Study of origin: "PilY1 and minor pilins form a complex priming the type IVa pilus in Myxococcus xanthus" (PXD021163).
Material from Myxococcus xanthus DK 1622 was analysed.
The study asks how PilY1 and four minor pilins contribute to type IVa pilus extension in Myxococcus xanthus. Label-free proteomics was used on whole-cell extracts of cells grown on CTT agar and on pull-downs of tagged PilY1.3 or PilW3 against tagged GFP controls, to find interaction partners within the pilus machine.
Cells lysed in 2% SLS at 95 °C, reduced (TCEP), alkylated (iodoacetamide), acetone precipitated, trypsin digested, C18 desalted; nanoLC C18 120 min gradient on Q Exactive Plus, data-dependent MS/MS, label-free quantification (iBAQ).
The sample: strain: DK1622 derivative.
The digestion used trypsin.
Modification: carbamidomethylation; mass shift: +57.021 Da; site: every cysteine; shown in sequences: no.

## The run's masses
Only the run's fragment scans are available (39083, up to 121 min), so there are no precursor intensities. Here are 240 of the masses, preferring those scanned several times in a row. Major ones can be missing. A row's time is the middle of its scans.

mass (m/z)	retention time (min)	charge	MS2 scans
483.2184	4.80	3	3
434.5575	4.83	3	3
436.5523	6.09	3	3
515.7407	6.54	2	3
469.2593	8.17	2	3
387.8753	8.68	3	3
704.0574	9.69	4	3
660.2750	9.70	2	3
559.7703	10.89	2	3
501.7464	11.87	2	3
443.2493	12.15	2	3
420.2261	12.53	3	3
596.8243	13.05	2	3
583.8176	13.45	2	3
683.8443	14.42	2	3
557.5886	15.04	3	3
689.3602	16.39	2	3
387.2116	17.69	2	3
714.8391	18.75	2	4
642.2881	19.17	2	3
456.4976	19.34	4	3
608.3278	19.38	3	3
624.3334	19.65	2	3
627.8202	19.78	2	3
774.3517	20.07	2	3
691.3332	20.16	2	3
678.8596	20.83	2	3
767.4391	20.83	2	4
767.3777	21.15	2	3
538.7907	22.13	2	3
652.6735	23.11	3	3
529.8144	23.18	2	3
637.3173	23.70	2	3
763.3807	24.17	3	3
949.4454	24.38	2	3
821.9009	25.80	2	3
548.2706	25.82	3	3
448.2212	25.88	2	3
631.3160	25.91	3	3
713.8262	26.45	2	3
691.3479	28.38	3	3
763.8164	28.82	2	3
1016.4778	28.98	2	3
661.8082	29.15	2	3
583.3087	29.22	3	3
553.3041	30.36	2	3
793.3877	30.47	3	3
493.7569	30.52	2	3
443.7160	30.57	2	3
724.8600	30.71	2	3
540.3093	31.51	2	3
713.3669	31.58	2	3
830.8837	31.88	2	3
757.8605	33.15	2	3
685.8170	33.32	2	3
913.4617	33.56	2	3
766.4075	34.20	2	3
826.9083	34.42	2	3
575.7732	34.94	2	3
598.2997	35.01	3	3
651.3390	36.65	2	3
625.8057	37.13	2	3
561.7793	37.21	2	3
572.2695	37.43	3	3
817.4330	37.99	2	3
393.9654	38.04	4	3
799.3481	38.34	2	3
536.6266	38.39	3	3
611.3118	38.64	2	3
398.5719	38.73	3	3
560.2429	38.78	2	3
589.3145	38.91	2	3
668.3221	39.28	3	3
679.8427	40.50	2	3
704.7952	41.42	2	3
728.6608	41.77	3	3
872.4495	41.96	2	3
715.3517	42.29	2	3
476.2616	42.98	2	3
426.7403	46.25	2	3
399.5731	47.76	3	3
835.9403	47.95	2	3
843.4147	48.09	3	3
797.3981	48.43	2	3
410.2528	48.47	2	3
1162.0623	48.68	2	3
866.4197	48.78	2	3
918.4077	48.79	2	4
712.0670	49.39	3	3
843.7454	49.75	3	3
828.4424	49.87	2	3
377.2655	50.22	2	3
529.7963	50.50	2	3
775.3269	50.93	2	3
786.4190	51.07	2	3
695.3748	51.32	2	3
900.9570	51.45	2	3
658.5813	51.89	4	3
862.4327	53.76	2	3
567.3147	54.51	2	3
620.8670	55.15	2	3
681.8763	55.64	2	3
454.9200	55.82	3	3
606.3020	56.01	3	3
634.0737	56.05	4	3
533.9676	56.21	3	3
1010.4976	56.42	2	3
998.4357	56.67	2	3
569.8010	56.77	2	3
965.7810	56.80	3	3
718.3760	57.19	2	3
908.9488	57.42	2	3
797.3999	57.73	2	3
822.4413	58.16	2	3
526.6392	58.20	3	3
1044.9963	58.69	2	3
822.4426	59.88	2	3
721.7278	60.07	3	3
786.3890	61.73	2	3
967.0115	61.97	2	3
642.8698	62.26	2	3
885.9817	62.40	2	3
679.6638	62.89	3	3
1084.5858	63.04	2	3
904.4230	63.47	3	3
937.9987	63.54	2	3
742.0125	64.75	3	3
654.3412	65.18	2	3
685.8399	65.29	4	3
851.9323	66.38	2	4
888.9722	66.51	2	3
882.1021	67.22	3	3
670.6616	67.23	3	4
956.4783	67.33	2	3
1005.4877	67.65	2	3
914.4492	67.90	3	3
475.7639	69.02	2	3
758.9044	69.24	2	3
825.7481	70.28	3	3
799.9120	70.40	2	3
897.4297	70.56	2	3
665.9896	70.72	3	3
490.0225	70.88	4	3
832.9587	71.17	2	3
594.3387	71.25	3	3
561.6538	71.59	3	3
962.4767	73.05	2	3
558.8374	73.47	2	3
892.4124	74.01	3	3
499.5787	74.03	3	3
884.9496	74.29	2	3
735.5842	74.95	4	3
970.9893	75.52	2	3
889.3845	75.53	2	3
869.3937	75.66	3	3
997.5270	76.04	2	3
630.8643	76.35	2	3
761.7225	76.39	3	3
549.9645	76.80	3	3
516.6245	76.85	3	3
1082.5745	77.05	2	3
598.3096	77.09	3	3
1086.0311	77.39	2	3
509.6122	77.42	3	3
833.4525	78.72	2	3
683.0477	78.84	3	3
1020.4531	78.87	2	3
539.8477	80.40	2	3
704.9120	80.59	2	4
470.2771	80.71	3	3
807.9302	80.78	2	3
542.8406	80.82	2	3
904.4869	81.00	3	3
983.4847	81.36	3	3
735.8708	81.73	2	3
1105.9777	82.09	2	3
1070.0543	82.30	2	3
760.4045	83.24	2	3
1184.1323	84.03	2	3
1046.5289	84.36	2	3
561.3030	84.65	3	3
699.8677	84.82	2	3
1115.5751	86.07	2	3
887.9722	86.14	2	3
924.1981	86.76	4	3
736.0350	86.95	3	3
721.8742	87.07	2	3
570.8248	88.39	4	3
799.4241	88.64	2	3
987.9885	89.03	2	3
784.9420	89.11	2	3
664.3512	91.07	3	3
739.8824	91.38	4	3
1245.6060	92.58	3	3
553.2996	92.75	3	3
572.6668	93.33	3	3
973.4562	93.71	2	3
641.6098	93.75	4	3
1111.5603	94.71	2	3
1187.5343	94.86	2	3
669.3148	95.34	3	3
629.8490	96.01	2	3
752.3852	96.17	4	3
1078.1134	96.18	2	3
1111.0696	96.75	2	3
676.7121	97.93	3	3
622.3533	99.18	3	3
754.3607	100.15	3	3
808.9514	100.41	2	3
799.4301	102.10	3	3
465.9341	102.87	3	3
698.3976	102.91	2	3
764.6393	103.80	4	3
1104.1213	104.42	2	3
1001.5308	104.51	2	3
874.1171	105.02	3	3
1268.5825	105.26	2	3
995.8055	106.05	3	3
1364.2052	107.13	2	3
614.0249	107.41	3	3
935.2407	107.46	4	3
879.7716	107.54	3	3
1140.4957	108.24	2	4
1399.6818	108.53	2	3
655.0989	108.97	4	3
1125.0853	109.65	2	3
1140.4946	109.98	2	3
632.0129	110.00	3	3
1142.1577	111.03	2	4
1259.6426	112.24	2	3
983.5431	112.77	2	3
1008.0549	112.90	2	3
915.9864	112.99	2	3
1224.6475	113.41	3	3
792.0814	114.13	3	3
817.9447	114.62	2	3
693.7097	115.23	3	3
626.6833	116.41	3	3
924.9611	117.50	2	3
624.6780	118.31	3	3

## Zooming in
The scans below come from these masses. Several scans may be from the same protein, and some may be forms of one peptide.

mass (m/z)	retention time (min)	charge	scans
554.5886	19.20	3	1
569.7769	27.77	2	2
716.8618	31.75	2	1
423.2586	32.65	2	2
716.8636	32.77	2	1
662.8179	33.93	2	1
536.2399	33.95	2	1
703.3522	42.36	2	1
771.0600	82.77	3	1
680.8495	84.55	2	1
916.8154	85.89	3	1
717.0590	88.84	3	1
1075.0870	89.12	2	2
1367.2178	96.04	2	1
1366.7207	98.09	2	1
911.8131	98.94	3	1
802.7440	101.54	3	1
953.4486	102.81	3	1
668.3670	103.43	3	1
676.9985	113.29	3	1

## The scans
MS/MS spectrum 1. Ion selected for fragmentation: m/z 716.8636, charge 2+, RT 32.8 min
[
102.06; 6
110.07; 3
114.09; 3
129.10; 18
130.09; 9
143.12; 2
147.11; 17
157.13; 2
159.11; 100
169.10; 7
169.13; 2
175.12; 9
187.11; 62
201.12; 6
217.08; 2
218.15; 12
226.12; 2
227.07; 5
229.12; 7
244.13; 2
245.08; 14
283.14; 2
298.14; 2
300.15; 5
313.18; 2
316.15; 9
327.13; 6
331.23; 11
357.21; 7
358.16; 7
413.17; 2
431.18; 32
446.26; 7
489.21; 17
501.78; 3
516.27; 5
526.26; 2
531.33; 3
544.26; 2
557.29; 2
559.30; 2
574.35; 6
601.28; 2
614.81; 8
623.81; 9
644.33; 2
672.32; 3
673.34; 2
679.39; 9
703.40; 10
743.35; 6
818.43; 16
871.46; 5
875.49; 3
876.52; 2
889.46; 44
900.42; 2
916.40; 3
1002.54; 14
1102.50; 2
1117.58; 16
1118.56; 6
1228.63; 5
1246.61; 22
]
Likeliest peptide: SVEDIAN(+0.98)EKDLAK
Posterior probability: 99%
Identified fragments:
ion	m/z
y1	147.11
y2	218.15
y3	331.23
y4	446.26
y5	574.35
y6	703.40
y7	818.43
y8	889.46
y9	1002.54
y9(2+)	501.78
y10	1117.58
y10(2+)	559.30
y11	1246.61
y11(2+)	623.81
y12(2+)	673.34
b2	187.11
b3	316.15
b4	431.18
b5	544.26
b10	1102.50
y1-H2O	129.10
y1-NH3	130.09
y2-NH3	201.12
y8-H2O	871.46
y11-H2O(2+)	614.81
b2-H2O	169.10
b3-H2O	298.14
b4-H2O	413.17
b5-H2O	526.26
a2	159.11
a5	516.27
internal ED-CO	217.08
internal ED-H2O	227.07
internal VE	229.12
internal KD	244.13
internal ED	245.08
internal DIA	300.15
internal KDL	357.21
internal EDI	358.16
Imm-E	102.06

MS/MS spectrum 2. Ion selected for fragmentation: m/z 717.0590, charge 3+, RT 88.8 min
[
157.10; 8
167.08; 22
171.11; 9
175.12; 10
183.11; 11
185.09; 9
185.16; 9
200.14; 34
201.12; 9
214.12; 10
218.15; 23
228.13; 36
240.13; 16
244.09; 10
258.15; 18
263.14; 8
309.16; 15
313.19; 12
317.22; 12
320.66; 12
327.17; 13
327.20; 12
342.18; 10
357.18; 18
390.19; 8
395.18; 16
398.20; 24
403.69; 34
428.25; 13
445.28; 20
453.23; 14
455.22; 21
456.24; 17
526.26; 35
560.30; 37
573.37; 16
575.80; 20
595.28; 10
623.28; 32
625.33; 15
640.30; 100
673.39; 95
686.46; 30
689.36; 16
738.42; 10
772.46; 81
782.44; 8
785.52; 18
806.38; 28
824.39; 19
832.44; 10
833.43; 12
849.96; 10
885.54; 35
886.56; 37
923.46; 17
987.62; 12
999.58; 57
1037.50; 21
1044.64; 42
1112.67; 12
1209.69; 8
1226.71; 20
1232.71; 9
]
Likeliest peptide: PTQQANPSVNLNLVLDQVAK
Posterior probability: 99%
Identified fragments:
ion	m/z
y2	218.15
y3	317.22
y4	445.28
y5	560.30
y6	673.39
y7	772.46
y8	885.54
y9	999.58
y10	1112.67
y11	1226.71
b3	327.17
b5	526.26
b6	640.30
b8	824.39
b9	923.46
b10	1037.50
y2-H2O	200.14
y2-NH3	201.12
y4-NH3	428.25
y11-NH3	1209.69
b3-H2O	309.16
b6-NH3	623.28
b8-H2O	806.38
a2	171.11
internal PS-CO	157.10
internal PS-H2O	167.08
internal PS	185.09
internal VN	214.12
internal NL	228.13
internal DQ	244.09
internal VNL	327.20
internal NLN	342.18
internal LDQ	357.18
internal NPSV	398.20
internal VLDQ	456.24
internal PSVNLN	625.33

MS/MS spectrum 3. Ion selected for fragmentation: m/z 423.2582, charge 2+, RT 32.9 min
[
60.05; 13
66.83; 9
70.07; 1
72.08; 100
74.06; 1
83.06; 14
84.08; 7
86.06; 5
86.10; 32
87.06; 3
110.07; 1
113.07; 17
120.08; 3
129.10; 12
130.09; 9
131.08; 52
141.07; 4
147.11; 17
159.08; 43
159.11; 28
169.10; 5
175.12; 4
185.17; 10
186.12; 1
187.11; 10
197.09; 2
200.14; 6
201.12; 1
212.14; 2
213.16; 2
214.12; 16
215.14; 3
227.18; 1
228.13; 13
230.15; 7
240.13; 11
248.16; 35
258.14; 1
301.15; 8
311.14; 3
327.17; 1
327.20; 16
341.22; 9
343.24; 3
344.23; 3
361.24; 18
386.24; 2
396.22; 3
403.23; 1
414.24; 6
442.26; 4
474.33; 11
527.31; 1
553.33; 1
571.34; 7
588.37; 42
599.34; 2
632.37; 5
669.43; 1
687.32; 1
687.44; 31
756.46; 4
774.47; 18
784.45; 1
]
Likeliest peptide: ASVNLLTK
Posterior probability: 99%
Identified fragments:
ion	m/z
y1	147.11
y2	248.16
y3	361.24
y4	474.33
y5	588.37
y6	687.44
y6(2+)	344.23
y7	774.47
b2	159.08
b3	258.14
y1-H2O	129.10
y1-NH3	130.09
y3-H2O	343.24
y5-NH3	571.34
y6-H2O	669.43
y7-H2O	756.46
b2-H2O	141.07
b3-H2O	240.13
a2	131.08
a3	230.15
internal SV-CO	159.11
internal SV-H2O	169.10
internal VN-CO	186.12
internal SV	187.11
internal NL-CO	200.14
internal VN	214.12
internal LT	215.14
internal LL	227.18
internal NL	228.13
internal SVN	301.15
internal VNL	327.20
internal NLL	341.22
internal SVNL	414.24
internal NLLT	442.26
Imm-S	60.05
Imm-V	72.08
Imm-T	74.06
Imm-K-NH3	84.08
Imm-L/I	86.10
Imm-N	87.06

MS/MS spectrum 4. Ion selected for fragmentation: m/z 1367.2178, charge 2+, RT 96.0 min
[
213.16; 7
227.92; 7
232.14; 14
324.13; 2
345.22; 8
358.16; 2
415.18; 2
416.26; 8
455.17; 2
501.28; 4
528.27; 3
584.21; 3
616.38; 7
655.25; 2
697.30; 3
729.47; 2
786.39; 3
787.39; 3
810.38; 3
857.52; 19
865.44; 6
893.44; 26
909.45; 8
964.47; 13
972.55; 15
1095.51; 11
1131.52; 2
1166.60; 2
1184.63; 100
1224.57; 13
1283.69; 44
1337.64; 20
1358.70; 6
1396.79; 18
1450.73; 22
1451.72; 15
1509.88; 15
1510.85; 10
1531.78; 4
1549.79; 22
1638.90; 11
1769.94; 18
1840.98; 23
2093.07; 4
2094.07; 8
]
Likeliest peptide: VIIDEAN(+0.98)HAMELIVPDDQLSLAIGR
Posterior probability: 95%
Identified fragments:
ion	m/z
y2	232.14
y3	345.22
y4	416.26
y6	616.38
y7	729.47
y8	857.52
y9	972.55
y11	1184.63
y12	1283.69
y13	1396.79
y14	1509.88
y15	1638.90
y16	1769.94
y17	1840.98
y19	2093.07
b2	213.16
b8	893.44
b9	964.47
b10	1095.51
b11	1224.57
b12	1337.64
b13	1450.73
b14	1549.79
b14-H2O	1531.78
a8	865.44
p-NH3(2+)	1358.70
internal AN(+0.98)H	324.13
internal IDE	358.16
internal N(+0.98)HAM	455.17
y19 iso1	2094.07

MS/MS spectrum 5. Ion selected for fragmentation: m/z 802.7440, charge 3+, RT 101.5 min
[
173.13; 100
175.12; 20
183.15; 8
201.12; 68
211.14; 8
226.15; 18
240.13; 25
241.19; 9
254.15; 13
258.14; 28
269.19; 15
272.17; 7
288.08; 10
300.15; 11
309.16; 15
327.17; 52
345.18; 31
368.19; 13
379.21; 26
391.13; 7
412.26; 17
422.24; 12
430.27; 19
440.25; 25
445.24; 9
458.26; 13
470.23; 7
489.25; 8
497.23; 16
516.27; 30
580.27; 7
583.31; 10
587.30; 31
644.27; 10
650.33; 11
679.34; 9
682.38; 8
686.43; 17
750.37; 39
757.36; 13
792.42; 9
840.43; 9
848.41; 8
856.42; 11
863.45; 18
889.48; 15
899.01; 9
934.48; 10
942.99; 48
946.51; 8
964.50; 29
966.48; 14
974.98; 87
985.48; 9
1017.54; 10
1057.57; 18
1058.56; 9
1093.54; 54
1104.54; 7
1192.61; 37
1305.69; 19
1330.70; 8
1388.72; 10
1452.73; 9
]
Likeliest peptide: SLGSLPGVNEM(+15.99)LVETLYAHGFR
Posterior probability: 99%
Identified fragments:
ion	m/z
y1	175.12
y3	379.21
y4	516.27
y5	587.30
y6	750.37
y7	863.45
y8	964.50
y9	1093.54
y10	1192.61
y11	1305.69
y12	1452.73
y14(2+)	848.41
y17(2+)	974.98
b2	201.12
b3	258.14
b4	345.18
b5	458.26
y12-CH4SO	1388.72
y17-CH4SO(2+)	942.99
b3-H2O	240.13
b4-H2O	327.17
b5-H2O	440.25
a2	173.13
a5	430.27
internal LP-CO	183.15
internal LP	211.14
internal PGV	254.15
internal PGVN	368.19
internal NEM(+15.99)	391.13
internal PGVNE	497.23
internal PGVNEM(+15.99)	644.27
Likely interfering peptide: PKFTLVPPEIEAYADAHTTAPAPLFDELR (4+, m/z 803.17): b2 226.15, y5 679.34, b6 686.43, y6 792.42, y9 1057.57, y12 1330.70

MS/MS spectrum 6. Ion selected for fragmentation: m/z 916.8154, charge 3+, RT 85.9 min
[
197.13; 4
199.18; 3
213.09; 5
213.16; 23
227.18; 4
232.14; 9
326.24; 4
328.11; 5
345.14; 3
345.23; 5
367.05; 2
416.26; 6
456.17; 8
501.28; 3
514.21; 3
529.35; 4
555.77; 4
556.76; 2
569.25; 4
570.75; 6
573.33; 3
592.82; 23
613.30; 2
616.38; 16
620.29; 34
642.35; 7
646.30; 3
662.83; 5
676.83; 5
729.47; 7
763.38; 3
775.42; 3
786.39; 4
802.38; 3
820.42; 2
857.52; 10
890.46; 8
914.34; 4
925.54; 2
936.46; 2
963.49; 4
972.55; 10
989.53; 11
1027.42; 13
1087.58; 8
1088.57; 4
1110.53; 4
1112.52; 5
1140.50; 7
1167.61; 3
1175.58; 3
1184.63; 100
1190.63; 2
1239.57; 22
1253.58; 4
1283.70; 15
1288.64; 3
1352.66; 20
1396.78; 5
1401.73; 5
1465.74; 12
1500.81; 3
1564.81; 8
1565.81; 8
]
Against scan 4, this peptide measures about 15.00 Da heavier. The peaks in common include scan 4's y4, y6, y7, y8, y9, y11, y12 and y13. Shifted by that mass: that scan's b10 to 1110.53, b11 to 1239.57, b12 to 1352.66, b13 to 1465.74, b14 to 1564.81.
Likeliest peptide: VIIDEANHAM(+15.99)ELIVPDDQLSLAIGR
Posterior probability: 99%
Identified fragments:
ion	m/z
y2	232.14
y3	345.23
y4	416.26
y5	529.35
y6	616.38
y7	729.47
y8	857.52
y9	972.55
y10	1087.58
y11	1184.63
y11(2+)	592.82
y12	1283.70
y12(2+)	642.35
y13	1396.78
b2	213.16
b3	326.24
b9	963.49
b10	1110.53
b10(2+)	555.77
b11	1239.57
b11(2+)	620.29
b12	1352.66
b12(2+)	676.83
b13	1465.74
b14	1564.81
b13-CH4SO	1401.73
b14-CH4SO	1500.81
internal VP	197.13
internal II-CO	199.18
internal PD	213.09
internal II	227.18
internal PDD	328.11
internal PDDQ	456.17
internal PDDQL	569.25
b14 iso1	1565.81

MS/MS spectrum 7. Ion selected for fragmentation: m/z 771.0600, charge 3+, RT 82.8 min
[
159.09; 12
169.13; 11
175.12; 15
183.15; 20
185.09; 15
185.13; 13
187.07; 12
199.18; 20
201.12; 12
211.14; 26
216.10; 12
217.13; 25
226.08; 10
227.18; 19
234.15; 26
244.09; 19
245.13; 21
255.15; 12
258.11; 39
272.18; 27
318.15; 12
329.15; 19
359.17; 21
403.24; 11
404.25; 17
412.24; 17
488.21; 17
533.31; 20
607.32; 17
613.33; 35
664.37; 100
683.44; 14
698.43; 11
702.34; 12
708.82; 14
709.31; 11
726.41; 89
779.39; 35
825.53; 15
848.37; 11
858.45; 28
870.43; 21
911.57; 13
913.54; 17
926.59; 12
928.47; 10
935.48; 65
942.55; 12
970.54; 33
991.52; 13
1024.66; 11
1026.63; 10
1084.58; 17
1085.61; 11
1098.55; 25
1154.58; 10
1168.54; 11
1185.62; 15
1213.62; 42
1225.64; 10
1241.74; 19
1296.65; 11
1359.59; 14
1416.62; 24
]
Likeliest peptide: VDRLELPFNEYGVDPYGISK
Posterior probability: 99%
Identified fragments:
ion	m/z
y2	234.15
y4	404.25
y6	664.37
y7	779.39
y9	935.48
y10	1098.55
b5	613.33
b6	726.41
b7(2+)	412.24
b8	970.54
b9	1084.58
b10	1213.62
b10(2+)	607.32
b7-H2O(2+)	403.24
a10	1185.62
internal LP-CO	183.15
internal IS	201.12
internal LP	211.14
internal NE-CO	216.10
internal PF-CO	217.13
internal NE-H2O	226.08
internal NE	244.09
internal PF	245.13
internal PYG	318.15
internal PFN	359.17
internal PFNE	488.21

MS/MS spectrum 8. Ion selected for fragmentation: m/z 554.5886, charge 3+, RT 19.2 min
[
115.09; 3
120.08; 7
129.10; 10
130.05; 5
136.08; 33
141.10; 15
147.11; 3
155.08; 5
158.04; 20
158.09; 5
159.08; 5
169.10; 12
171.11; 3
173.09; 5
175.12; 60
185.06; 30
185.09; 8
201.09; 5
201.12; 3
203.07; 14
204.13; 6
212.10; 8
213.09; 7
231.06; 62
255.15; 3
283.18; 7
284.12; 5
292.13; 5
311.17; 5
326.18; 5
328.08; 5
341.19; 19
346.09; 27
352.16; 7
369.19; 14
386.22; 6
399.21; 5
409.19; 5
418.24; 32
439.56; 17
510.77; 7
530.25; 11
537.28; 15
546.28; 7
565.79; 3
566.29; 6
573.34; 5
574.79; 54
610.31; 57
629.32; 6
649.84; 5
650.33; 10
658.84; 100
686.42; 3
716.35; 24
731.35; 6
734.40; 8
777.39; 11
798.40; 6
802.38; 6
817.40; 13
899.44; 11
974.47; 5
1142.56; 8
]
Likeliest peptide: no reliable match

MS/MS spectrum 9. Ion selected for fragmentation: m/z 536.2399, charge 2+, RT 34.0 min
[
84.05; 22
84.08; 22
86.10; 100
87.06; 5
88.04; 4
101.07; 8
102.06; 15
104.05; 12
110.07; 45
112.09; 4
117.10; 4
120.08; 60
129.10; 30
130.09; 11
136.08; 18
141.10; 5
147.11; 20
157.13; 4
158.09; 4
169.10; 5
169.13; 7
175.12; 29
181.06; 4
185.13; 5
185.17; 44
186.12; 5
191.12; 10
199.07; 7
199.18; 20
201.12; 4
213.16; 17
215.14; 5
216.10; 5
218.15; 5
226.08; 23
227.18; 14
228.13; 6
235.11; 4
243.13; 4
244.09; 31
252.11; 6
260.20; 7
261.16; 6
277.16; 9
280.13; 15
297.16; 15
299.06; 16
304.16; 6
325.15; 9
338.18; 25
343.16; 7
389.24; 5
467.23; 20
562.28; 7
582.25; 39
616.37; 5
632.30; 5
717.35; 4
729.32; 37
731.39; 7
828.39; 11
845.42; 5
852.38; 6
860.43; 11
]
Likeliest peptide: ENVFN(+0.98)EYR
Posterior probability: 99%
Identified fragments:
ion	m/z
y1	175.12
y2	338.18
y3	467.23
y4	582.25
y5	729.32
y6	828.39
b2	244.09
b3	343.16
y1-NH3	158.09
b2-H2O	226.08
b3-H2O	325.15
a1	102.06
a2	216.10
Imm-E-H2O	84.05
Imm-N	87.06
Imm-R-NH3	112.09
Imm-F	120.08
Imm-Y	136.08

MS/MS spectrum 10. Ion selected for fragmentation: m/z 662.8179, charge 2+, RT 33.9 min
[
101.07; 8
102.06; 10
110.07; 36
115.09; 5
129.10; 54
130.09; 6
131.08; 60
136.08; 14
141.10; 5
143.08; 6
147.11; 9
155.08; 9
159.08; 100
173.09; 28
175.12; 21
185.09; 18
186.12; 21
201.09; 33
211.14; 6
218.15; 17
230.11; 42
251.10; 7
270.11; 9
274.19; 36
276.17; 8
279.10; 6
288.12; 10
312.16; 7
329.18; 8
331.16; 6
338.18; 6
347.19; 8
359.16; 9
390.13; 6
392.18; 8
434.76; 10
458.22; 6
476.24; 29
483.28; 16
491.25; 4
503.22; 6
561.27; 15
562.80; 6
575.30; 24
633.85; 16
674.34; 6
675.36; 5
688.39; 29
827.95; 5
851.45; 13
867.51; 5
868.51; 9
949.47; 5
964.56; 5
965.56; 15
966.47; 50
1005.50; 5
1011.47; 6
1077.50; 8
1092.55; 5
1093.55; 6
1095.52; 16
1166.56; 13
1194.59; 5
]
Likeliest peptide: SAAEN(+0.98)YLVEEAK
Posterior probability: 99%
Identified fragments:
ion	m/z
y1	147.11
y2	218.15
y3	347.19
y4	476.24
y5	575.30
y6	688.39
y7	851.45
y8	966.47
y9	1095.52
y10	1166.56
b2	159.08
b3	230.11
b4	359.16
y1-H2O	129.10
y1-NH3	130.09
y3-H2O	329.18
y4-H2O	458.22
a2	131.08
a4	331.16
internal AA-CO	115.09
internal AA	143.08
internal AE-CO	173.09
internal AE	201.09
internal N(+0.98)Y-CO	251.10
internal N(+0.98)Y	279.10
internal N(+0.98)YL	392.18
internal N(+0.98)YLV	491.25
Imm-E	102.06
Imm-Y	136.08

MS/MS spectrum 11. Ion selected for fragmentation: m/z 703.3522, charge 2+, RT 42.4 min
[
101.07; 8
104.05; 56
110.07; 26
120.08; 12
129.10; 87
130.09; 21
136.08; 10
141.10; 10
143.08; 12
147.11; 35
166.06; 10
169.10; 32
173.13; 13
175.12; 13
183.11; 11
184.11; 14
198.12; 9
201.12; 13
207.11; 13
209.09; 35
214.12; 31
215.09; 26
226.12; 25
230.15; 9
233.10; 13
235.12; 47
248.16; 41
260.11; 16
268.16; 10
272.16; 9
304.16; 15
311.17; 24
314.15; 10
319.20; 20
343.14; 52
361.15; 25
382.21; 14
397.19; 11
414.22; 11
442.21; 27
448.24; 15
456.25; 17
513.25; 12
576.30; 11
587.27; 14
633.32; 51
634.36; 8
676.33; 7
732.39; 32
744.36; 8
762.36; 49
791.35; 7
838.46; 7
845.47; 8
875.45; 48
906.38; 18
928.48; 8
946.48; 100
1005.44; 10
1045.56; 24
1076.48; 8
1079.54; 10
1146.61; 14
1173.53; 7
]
Likeliest peptide: GAMTVALEGGAEATK
Posterior probability: 99%
Identified fragments:
ion	m/z
y1	147.11
y2	248.16
y3	319.20
y4	448.24
y6	576.30
y7	633.32
y8	762.36
y9	875.45
y10	946.48
y11	1045.56
y12	1146.61
b3	260.11
b4	361.15
y1-H2O	129.10
y1-NH3	130.09
y2-H2O	230.15
y8-H2O	744.36
y10-H2O	928.48
b4-H2O	343.14
b5-H2O	442.21
b6-H2O	513.25
a2	101.07
internal TV-CO	173.13
internal TV-H2O	183.11
internal TV	201.12
internal MT-H2O	215.09
internal MT	233.10
internal TVA	272.16
Imm-M	104.05

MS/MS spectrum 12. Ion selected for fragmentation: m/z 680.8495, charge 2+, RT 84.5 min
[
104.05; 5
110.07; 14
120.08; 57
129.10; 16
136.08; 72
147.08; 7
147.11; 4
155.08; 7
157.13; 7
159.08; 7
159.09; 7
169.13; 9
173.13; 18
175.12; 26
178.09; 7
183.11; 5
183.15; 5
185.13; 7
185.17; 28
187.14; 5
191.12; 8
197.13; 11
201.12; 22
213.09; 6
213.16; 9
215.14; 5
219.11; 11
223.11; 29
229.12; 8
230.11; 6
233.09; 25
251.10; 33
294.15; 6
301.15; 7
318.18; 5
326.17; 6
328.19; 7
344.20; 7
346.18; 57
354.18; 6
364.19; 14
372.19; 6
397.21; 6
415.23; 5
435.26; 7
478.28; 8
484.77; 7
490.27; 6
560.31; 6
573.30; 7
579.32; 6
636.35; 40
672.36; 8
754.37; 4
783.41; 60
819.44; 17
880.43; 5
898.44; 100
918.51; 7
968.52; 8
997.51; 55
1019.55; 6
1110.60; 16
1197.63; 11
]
Likeliest peptide: YSLVDFGTGFVR
Posterior probability: 99%
Identified fragments:
ion	m/z
y1	175.12
y4	478.28
y5	579.32
y6	636.35
y7	783.41
y8	898.44
y9	997.51
y10	1110.60
y11	1197.63
b2	251.10
b3	364.19
y8-H2O	880.43
b2-H2O	233.09
b3-H2O	346.18
a2	223.11
internal GT	159.08
internal SL-CO	173.13
internal SL-H2O	183.11
internal LV-CO	185.17
internal SL	201.12
internal LV	213.16
internal LVD	328.19
Imm-F	120.08
Imm-Y	136.08

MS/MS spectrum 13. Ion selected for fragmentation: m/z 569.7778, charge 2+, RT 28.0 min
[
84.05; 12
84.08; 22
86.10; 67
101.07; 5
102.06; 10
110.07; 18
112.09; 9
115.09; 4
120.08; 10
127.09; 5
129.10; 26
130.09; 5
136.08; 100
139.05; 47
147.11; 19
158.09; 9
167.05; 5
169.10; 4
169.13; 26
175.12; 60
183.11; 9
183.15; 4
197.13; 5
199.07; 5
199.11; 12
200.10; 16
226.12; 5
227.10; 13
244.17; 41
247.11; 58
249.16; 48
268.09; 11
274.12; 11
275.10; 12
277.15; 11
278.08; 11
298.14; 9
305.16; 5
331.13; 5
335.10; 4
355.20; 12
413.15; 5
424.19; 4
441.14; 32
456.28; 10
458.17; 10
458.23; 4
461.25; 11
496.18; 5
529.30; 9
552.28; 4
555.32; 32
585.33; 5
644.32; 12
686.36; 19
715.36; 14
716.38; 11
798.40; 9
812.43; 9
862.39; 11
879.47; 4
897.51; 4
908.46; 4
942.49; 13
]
Likeliest peptide: none found

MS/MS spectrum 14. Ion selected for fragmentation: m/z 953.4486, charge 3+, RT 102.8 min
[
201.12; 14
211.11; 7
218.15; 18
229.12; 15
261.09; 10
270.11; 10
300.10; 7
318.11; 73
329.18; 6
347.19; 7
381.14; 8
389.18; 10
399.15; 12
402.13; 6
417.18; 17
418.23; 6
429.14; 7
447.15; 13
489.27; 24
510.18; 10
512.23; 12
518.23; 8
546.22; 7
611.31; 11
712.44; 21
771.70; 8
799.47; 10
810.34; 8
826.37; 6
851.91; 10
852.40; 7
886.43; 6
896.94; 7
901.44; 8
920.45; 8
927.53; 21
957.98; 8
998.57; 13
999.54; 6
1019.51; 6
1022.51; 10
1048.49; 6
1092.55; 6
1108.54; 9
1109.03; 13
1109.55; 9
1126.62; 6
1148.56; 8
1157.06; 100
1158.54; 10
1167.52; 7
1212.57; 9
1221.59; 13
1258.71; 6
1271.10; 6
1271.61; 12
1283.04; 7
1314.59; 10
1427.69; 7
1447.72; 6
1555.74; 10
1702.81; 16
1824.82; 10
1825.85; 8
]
Likeliest peptide: GMEVEPGDELVFQIFYRDEDAAEAK
Posterior probability: 99%
Identified fragments:
ion	m/z
y2	218.15
y3	347.19
y4	418.23
y5	489.27
y10	1167.52
y11	1314.59
y12	1427.69
y13	1555.74
y14	1702.81
y14(2+)	851.91
y15(2+)	901.44
y16(2+)	957.98
y17(2+)	1022.51
y19(2+)	1108.54
y20(2+)	1157.06
y21(2+)	1221.59
y22(2+)	1271.10
b3	318.11
b4	417.18
b5	546.22
y2-NH3	201.12
y3-H2O	329.18
y20-NH3(2+)	1148.56
y21-H2O(2+)	1212.57
b3-H2O	300.10
a4	389.18
a5	518.23
internal EV-H2O	211.11
internal EV	229.12
internal ME	261.09
internal PGD	270.11
internal EPGD	399.15
internal PGDEL	512.23
internal PGDELV	611.31
y19(2+) iso1	1109.03
y22(2+) iso1	1271.61

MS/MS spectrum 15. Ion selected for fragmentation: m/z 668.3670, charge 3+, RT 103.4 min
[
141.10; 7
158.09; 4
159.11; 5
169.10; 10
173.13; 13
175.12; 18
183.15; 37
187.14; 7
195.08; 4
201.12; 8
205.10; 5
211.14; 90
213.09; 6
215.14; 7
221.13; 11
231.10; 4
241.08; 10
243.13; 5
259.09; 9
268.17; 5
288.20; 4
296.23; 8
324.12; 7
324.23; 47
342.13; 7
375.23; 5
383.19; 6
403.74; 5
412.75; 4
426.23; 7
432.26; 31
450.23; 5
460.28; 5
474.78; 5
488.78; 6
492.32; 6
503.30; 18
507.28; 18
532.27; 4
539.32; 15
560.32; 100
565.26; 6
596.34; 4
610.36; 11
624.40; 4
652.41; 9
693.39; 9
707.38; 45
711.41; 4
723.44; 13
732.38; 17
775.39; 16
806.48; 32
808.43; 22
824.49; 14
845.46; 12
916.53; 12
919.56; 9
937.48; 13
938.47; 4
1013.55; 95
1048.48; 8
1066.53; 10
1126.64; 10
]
Likeliest peptide: IPLSQLATIEETFGAGSIR
Posterior probability: 99%
Identified fragments:
ion	m/z
y1	175.12
y2	288.20
y3	375.23
y4	432.26
y5	503.30
y6	560.32
y7	707.38
y8	808.43
y9	937.48
b2	211.14
b3	324.23
b5	539.32
b6	652.41
b7	723.44
b8	824.49
y1-NH3	158.09
b8-H2O	806.48
b9-H2O	919.56
a2	183.15
a3	296.23
internal LS-CO	173.13
internal TI-CO	187.14
internal LS	201.12
internal FG	205.10
internal ET-H2O	213.09
internal TI	215.14
internal ET	231.10
internal EE-H2O	241.08
internal IE	243.13
internal EE	259.09
internal PLSQ	426.23
internal PLSQLA	610.36

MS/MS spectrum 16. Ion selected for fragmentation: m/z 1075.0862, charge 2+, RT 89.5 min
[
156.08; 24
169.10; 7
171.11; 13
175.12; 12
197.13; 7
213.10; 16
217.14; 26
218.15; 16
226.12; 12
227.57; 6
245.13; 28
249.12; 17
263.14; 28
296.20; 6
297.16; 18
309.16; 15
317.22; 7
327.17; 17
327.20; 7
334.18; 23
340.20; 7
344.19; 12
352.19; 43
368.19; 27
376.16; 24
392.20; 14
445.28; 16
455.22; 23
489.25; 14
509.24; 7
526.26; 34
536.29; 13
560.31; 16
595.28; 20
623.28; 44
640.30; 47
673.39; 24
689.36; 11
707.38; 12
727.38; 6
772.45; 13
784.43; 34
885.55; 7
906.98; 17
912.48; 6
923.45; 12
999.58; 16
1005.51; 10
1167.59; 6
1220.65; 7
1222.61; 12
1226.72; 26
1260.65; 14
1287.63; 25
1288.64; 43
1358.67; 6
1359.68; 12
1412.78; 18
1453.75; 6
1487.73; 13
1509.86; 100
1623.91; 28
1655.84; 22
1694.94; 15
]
Same neutral mass as scan 2, in a different charge state. Shared peaks include that scan's y3, y4, y5, y6, y7, y8, y9 and y11.
Likeliest peptide: PTQQANPSVNLNLVLDQVAK
Posterior probability: 99%
Identified fragments:
ion	m/z
y2	218.15
y3	317.22
y4	445.28
y5	560.31
y6	673.39
y7	772.45
y8	885.55
y9	999.58
y11	1226.72
y14	1509.86
y15	1623.91
y16	1694.94
b3	327.17
b4	455.22
b5	526.26
b6	640.30
b9	923.45
b3-H2O	309.16
b5-NH3	509.24
b6-NH3	623.28
b13-H2O	1359.68
a2	171.11
internal VNL	327.20

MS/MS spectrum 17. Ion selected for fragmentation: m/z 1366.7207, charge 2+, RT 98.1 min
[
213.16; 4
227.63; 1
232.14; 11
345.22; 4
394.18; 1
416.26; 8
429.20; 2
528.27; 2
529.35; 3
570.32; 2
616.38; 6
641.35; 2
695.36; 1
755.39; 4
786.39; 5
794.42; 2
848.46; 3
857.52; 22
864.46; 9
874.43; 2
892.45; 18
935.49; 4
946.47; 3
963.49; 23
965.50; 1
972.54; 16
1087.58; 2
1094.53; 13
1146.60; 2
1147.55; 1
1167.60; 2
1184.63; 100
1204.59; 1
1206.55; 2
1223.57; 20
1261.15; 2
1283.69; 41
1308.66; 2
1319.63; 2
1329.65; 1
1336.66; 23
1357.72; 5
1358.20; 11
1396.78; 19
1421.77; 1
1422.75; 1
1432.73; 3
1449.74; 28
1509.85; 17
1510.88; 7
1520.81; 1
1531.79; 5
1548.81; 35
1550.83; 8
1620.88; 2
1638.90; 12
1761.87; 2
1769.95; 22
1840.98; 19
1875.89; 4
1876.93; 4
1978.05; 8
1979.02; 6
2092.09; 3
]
Relative to scan 4, the neutral mass is about 0.99 Da lighter. Recurring here: scan 4's y9, y11, y12, y13, y14, y15, y16 and y17. Shifted by that mass: that scan's b8 to 892.45, b9 to 963.49, b10 to 1094.53, b11 to 1223.57, b12 to 1336.66.
Likeliest peptide: VIIDEANHAMELIVPDDQLSLAIGR
Posterior probability: 99%
Identified fragments:
ion	m/z
y2	232.14
y3	345.22
y4	416.26
y5	529.35
y6	616.38
y8	857.52
y9	972.54
y10	1087.58
y11	1184.63
y12	1283.69
y13	1396.78
y14	1509.85
y15	1638.90
y16	1769.95
y17	1840.98
y18	1978.05
y19	2092.09
y21(2+)	1146.60
b2	213.16
b5	570.32
b6	641.35
b7	755.39
b8	892.45
b9	963.49
b10	1094.53
b11	1223.57
b12	1336.66
b13	1449.74
b14	1548.81
y11-NH3	1167.60
y15-H2O	1620.88
y24-NH3(2+)	1308.66
b8-H2O	874.43
b9-NH3	946.47
b11-NH3	1206.55
b12-NH3	1319.63
b14-NH3	1531.79
a8	864.46
a9	935.49
a14	1520.81
p-H2O(2+)	1357.72
p-NH3(2+)	1358.20
internal ANHA	394.18
internal IDEA	429.20

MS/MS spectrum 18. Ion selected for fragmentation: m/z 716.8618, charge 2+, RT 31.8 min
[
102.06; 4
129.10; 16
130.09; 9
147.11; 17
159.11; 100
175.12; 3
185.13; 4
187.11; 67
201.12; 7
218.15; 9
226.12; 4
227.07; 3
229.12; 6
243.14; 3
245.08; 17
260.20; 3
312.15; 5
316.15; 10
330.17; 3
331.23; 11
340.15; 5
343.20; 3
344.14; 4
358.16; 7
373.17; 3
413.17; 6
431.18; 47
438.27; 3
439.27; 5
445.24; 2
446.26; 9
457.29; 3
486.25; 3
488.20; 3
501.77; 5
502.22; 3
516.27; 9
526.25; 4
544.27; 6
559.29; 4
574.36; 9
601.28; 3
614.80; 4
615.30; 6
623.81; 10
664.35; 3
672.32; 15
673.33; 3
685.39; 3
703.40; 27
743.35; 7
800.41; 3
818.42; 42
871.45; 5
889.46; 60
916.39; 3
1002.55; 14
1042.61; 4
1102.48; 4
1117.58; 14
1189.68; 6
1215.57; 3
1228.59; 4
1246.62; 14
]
The same precursor as scan 1. The peaks in common include that scan's y7, y8, y9, y9(2+), y10, y10(2+), y11 and y11(2+).
Likeliest peptide: SVEDIAN(+0.98)EKDLAK
Posterior probability: 99%
Identified fragments:
ion	m/z
y1	147.11
y2	218.15
y3	331.23
y4	446.26
y5	574.36
y6	703.40
y7	818.42
y8	889.46
y8(2+)	445.24
y9	1002.55
y9(2+)	501.77
y10	1117.58
y10(2+)	559.29
y11	1246.62
y11(2+)	623.81
b2	187.11
b3	316.15
b4	431.18
b5	544.27
b6	615.30
b10	1102.48
b11	1215.57
y1-H2O	129.10
y1-NH3	130.09
y2-NH3	201.12
y6-H2O	685.39
y6-H2O(2+)	343.20
y7-H2O	800.41
y8-H2O	871.45
y11-H2O(2+)	614.80
b4-H2O	413.17
b5-H2O	526.25
a2	159.11
a5	516.27
internal IA	185.13
internal ED-H2O	227.07
internal VE	229.12
internal ED	245.08
internal EDI-H2O	340.15
internal VED	344.14
internal EDI	358.16
internal N(+0.98)EK	373.17
internal EKDL	486.25
internal N(+0.98)EKD	488.20
Imm-E	102.06

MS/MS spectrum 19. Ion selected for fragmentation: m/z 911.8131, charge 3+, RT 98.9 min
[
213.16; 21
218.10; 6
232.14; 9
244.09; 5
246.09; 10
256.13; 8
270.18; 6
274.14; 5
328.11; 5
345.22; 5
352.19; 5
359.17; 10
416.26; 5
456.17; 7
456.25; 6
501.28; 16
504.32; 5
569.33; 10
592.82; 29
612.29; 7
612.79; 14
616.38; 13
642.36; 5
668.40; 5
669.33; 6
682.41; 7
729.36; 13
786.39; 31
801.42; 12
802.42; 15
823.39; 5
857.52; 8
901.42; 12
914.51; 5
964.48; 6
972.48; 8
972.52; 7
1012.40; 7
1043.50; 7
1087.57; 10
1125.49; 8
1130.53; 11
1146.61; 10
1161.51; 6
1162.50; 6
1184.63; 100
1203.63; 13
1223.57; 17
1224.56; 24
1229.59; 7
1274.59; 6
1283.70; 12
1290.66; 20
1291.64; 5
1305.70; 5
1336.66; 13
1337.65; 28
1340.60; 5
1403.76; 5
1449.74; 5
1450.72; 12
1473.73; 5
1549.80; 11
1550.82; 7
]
The same neutral mass as scan 4, at another charge, but 3 min later. Shared peaks include that scan's b14, y2, y3, y4, y6, y8, y11 and y12.
Likeliest peptide: VIIDEAN(+0.98)HAMELIVPDDQLSLAIGR
Posterior probability: 90%
Identified fragments:
ion	m/z
y2	232.14
y3	345.22
y4	416.26
y6	616.38
y8	857.52
y10	1087.57
y11	1184.63
y11(2+)	592.82
y12	1283.70
y12(2+)	642.36
b2	213.16
b9	964.48
b11	1224.56
b11(2+)	612.79
b12	1337.65
b12(2+)	669.33
b13	1450.72
b14	1549.80
internal DQ	244.09
internal PDD	328.11
internal PDDQ	456.17

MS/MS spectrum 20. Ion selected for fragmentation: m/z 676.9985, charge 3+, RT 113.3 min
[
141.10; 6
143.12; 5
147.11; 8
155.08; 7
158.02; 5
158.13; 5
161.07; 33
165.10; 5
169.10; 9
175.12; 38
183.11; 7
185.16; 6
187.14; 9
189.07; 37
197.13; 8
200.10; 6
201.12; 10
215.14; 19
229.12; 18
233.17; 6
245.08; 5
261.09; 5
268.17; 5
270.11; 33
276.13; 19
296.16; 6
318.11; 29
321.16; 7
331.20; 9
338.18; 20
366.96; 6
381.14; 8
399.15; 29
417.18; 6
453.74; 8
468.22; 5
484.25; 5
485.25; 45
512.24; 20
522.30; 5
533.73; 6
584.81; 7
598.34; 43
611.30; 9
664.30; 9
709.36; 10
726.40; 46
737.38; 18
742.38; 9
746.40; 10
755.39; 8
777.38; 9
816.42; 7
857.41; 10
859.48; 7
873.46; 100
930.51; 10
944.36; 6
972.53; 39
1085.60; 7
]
Compared with scan 14, this peptide measures about 829.35 Da lighter. The peaks in common include scan 14's b3 and b4. Shifted by that mass, divided by the ion's charge: scan 14's y11 to 485.25 (y3 here), y12 to 598.34 (y4 here), y13 to 726.40 (y5 here), y14 to 873.46 (y6 here), y20(2+) to 742.38 (y12(2+) here).
Likeliest peptide: GMEVEPGDELVFQIFYR
Posterior probability: 99%
Identified fragments:
ion	m/z
y1	175.12
y2	338.18
y3	485.25
y4	598.34
y5	726.40
y6	873.46
y7	972.53
y8	1085.60
y12(2+)	742.38
b2	189.07
b3	318.11
b4	417.18
b9	944.36
y2-NH3	321.16
y3-NH3	468.22
y5-NH3	709.36
a2	161.07
internal PG	155.08
internal EV-CO	201.12
internal EV	229.12
internal DE	245.08
internal ME	261.09
internal PGD	270.11
internal FQ	276.13
internal EPGD	399.15
internal PGDEL	512.24
internal PGDELV	611.30

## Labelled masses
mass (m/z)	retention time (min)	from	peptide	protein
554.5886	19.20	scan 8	unassigned	-
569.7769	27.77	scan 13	unassigned	-
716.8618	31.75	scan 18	SVEDIAN(+0.98)EKDLAK	nusA
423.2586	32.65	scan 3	ASVNLLTK	nusA
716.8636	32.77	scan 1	SVEDIAN(+0.98)EKDLAK	nusA
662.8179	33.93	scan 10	SAAEN(+0.98)YLVEEAK	nusA
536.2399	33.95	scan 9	ENVFN(+0.98)EYR	nusA
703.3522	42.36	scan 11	GAMTVALEGGAEATK	nusA
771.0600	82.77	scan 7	VDRLELPFNEYGVDPYGISK	Acyltransferase domain protein (Q1DBX5)
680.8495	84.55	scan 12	YSLVDFGTGFVR	Acyltransferase domain protein (Q1DBX5)
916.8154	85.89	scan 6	VIIDEANHAM(+15.99)ELIVPDDQLSLAIGR	nusA
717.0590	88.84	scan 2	PTQQANPSVNLNLVLDQVAK	nusA
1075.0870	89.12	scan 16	PTQQANPSVNLNLVLDQVAK	nusA
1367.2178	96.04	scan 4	VIIDEAN(+0.98)HAMELIVPDDQLSLAIGR	nusA
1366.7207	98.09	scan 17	VIIDEANHAMELIVPDDQLSLAIGR	nusA
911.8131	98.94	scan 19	VIIDEAN(+0.98)HAMELIVPDDQLSLAIGR	nusA
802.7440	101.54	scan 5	SLGSLPGVNEM(+15.99)LVETLYAHGFR	nusA
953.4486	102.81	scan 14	GMEVEPGDELVFQIFYRDEDAAEAK	nusA
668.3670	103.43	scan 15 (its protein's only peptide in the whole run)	IPLSQLATIEETFGAGSIR	Heavy metal efflux pump, CzcA family (Q1DDM9) (rests on one peptide)
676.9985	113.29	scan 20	GMEVEPGDELVFQIFYR	nusA

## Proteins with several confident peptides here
- Scans 1, 2, 3, 4, 5, 6, 9, 10, 11, 14, 16, 17, 18, 19 and 20: 10 peptides of Transcription termination/antitermination protein NusA (nusA, Q1DAM8). These scans cover residues 2-21, 94-118, 159-166, 234-241, 330-354, 388-409, 500-512, 529-540 and 550-564 of its 566 residues.
- Scans 7 and 12: 2 peptides of Acyltransferase domain protein (MXAN_1596, Q1DBX5). These scans cover residues 52-71 and 195-206 of its 314 residues.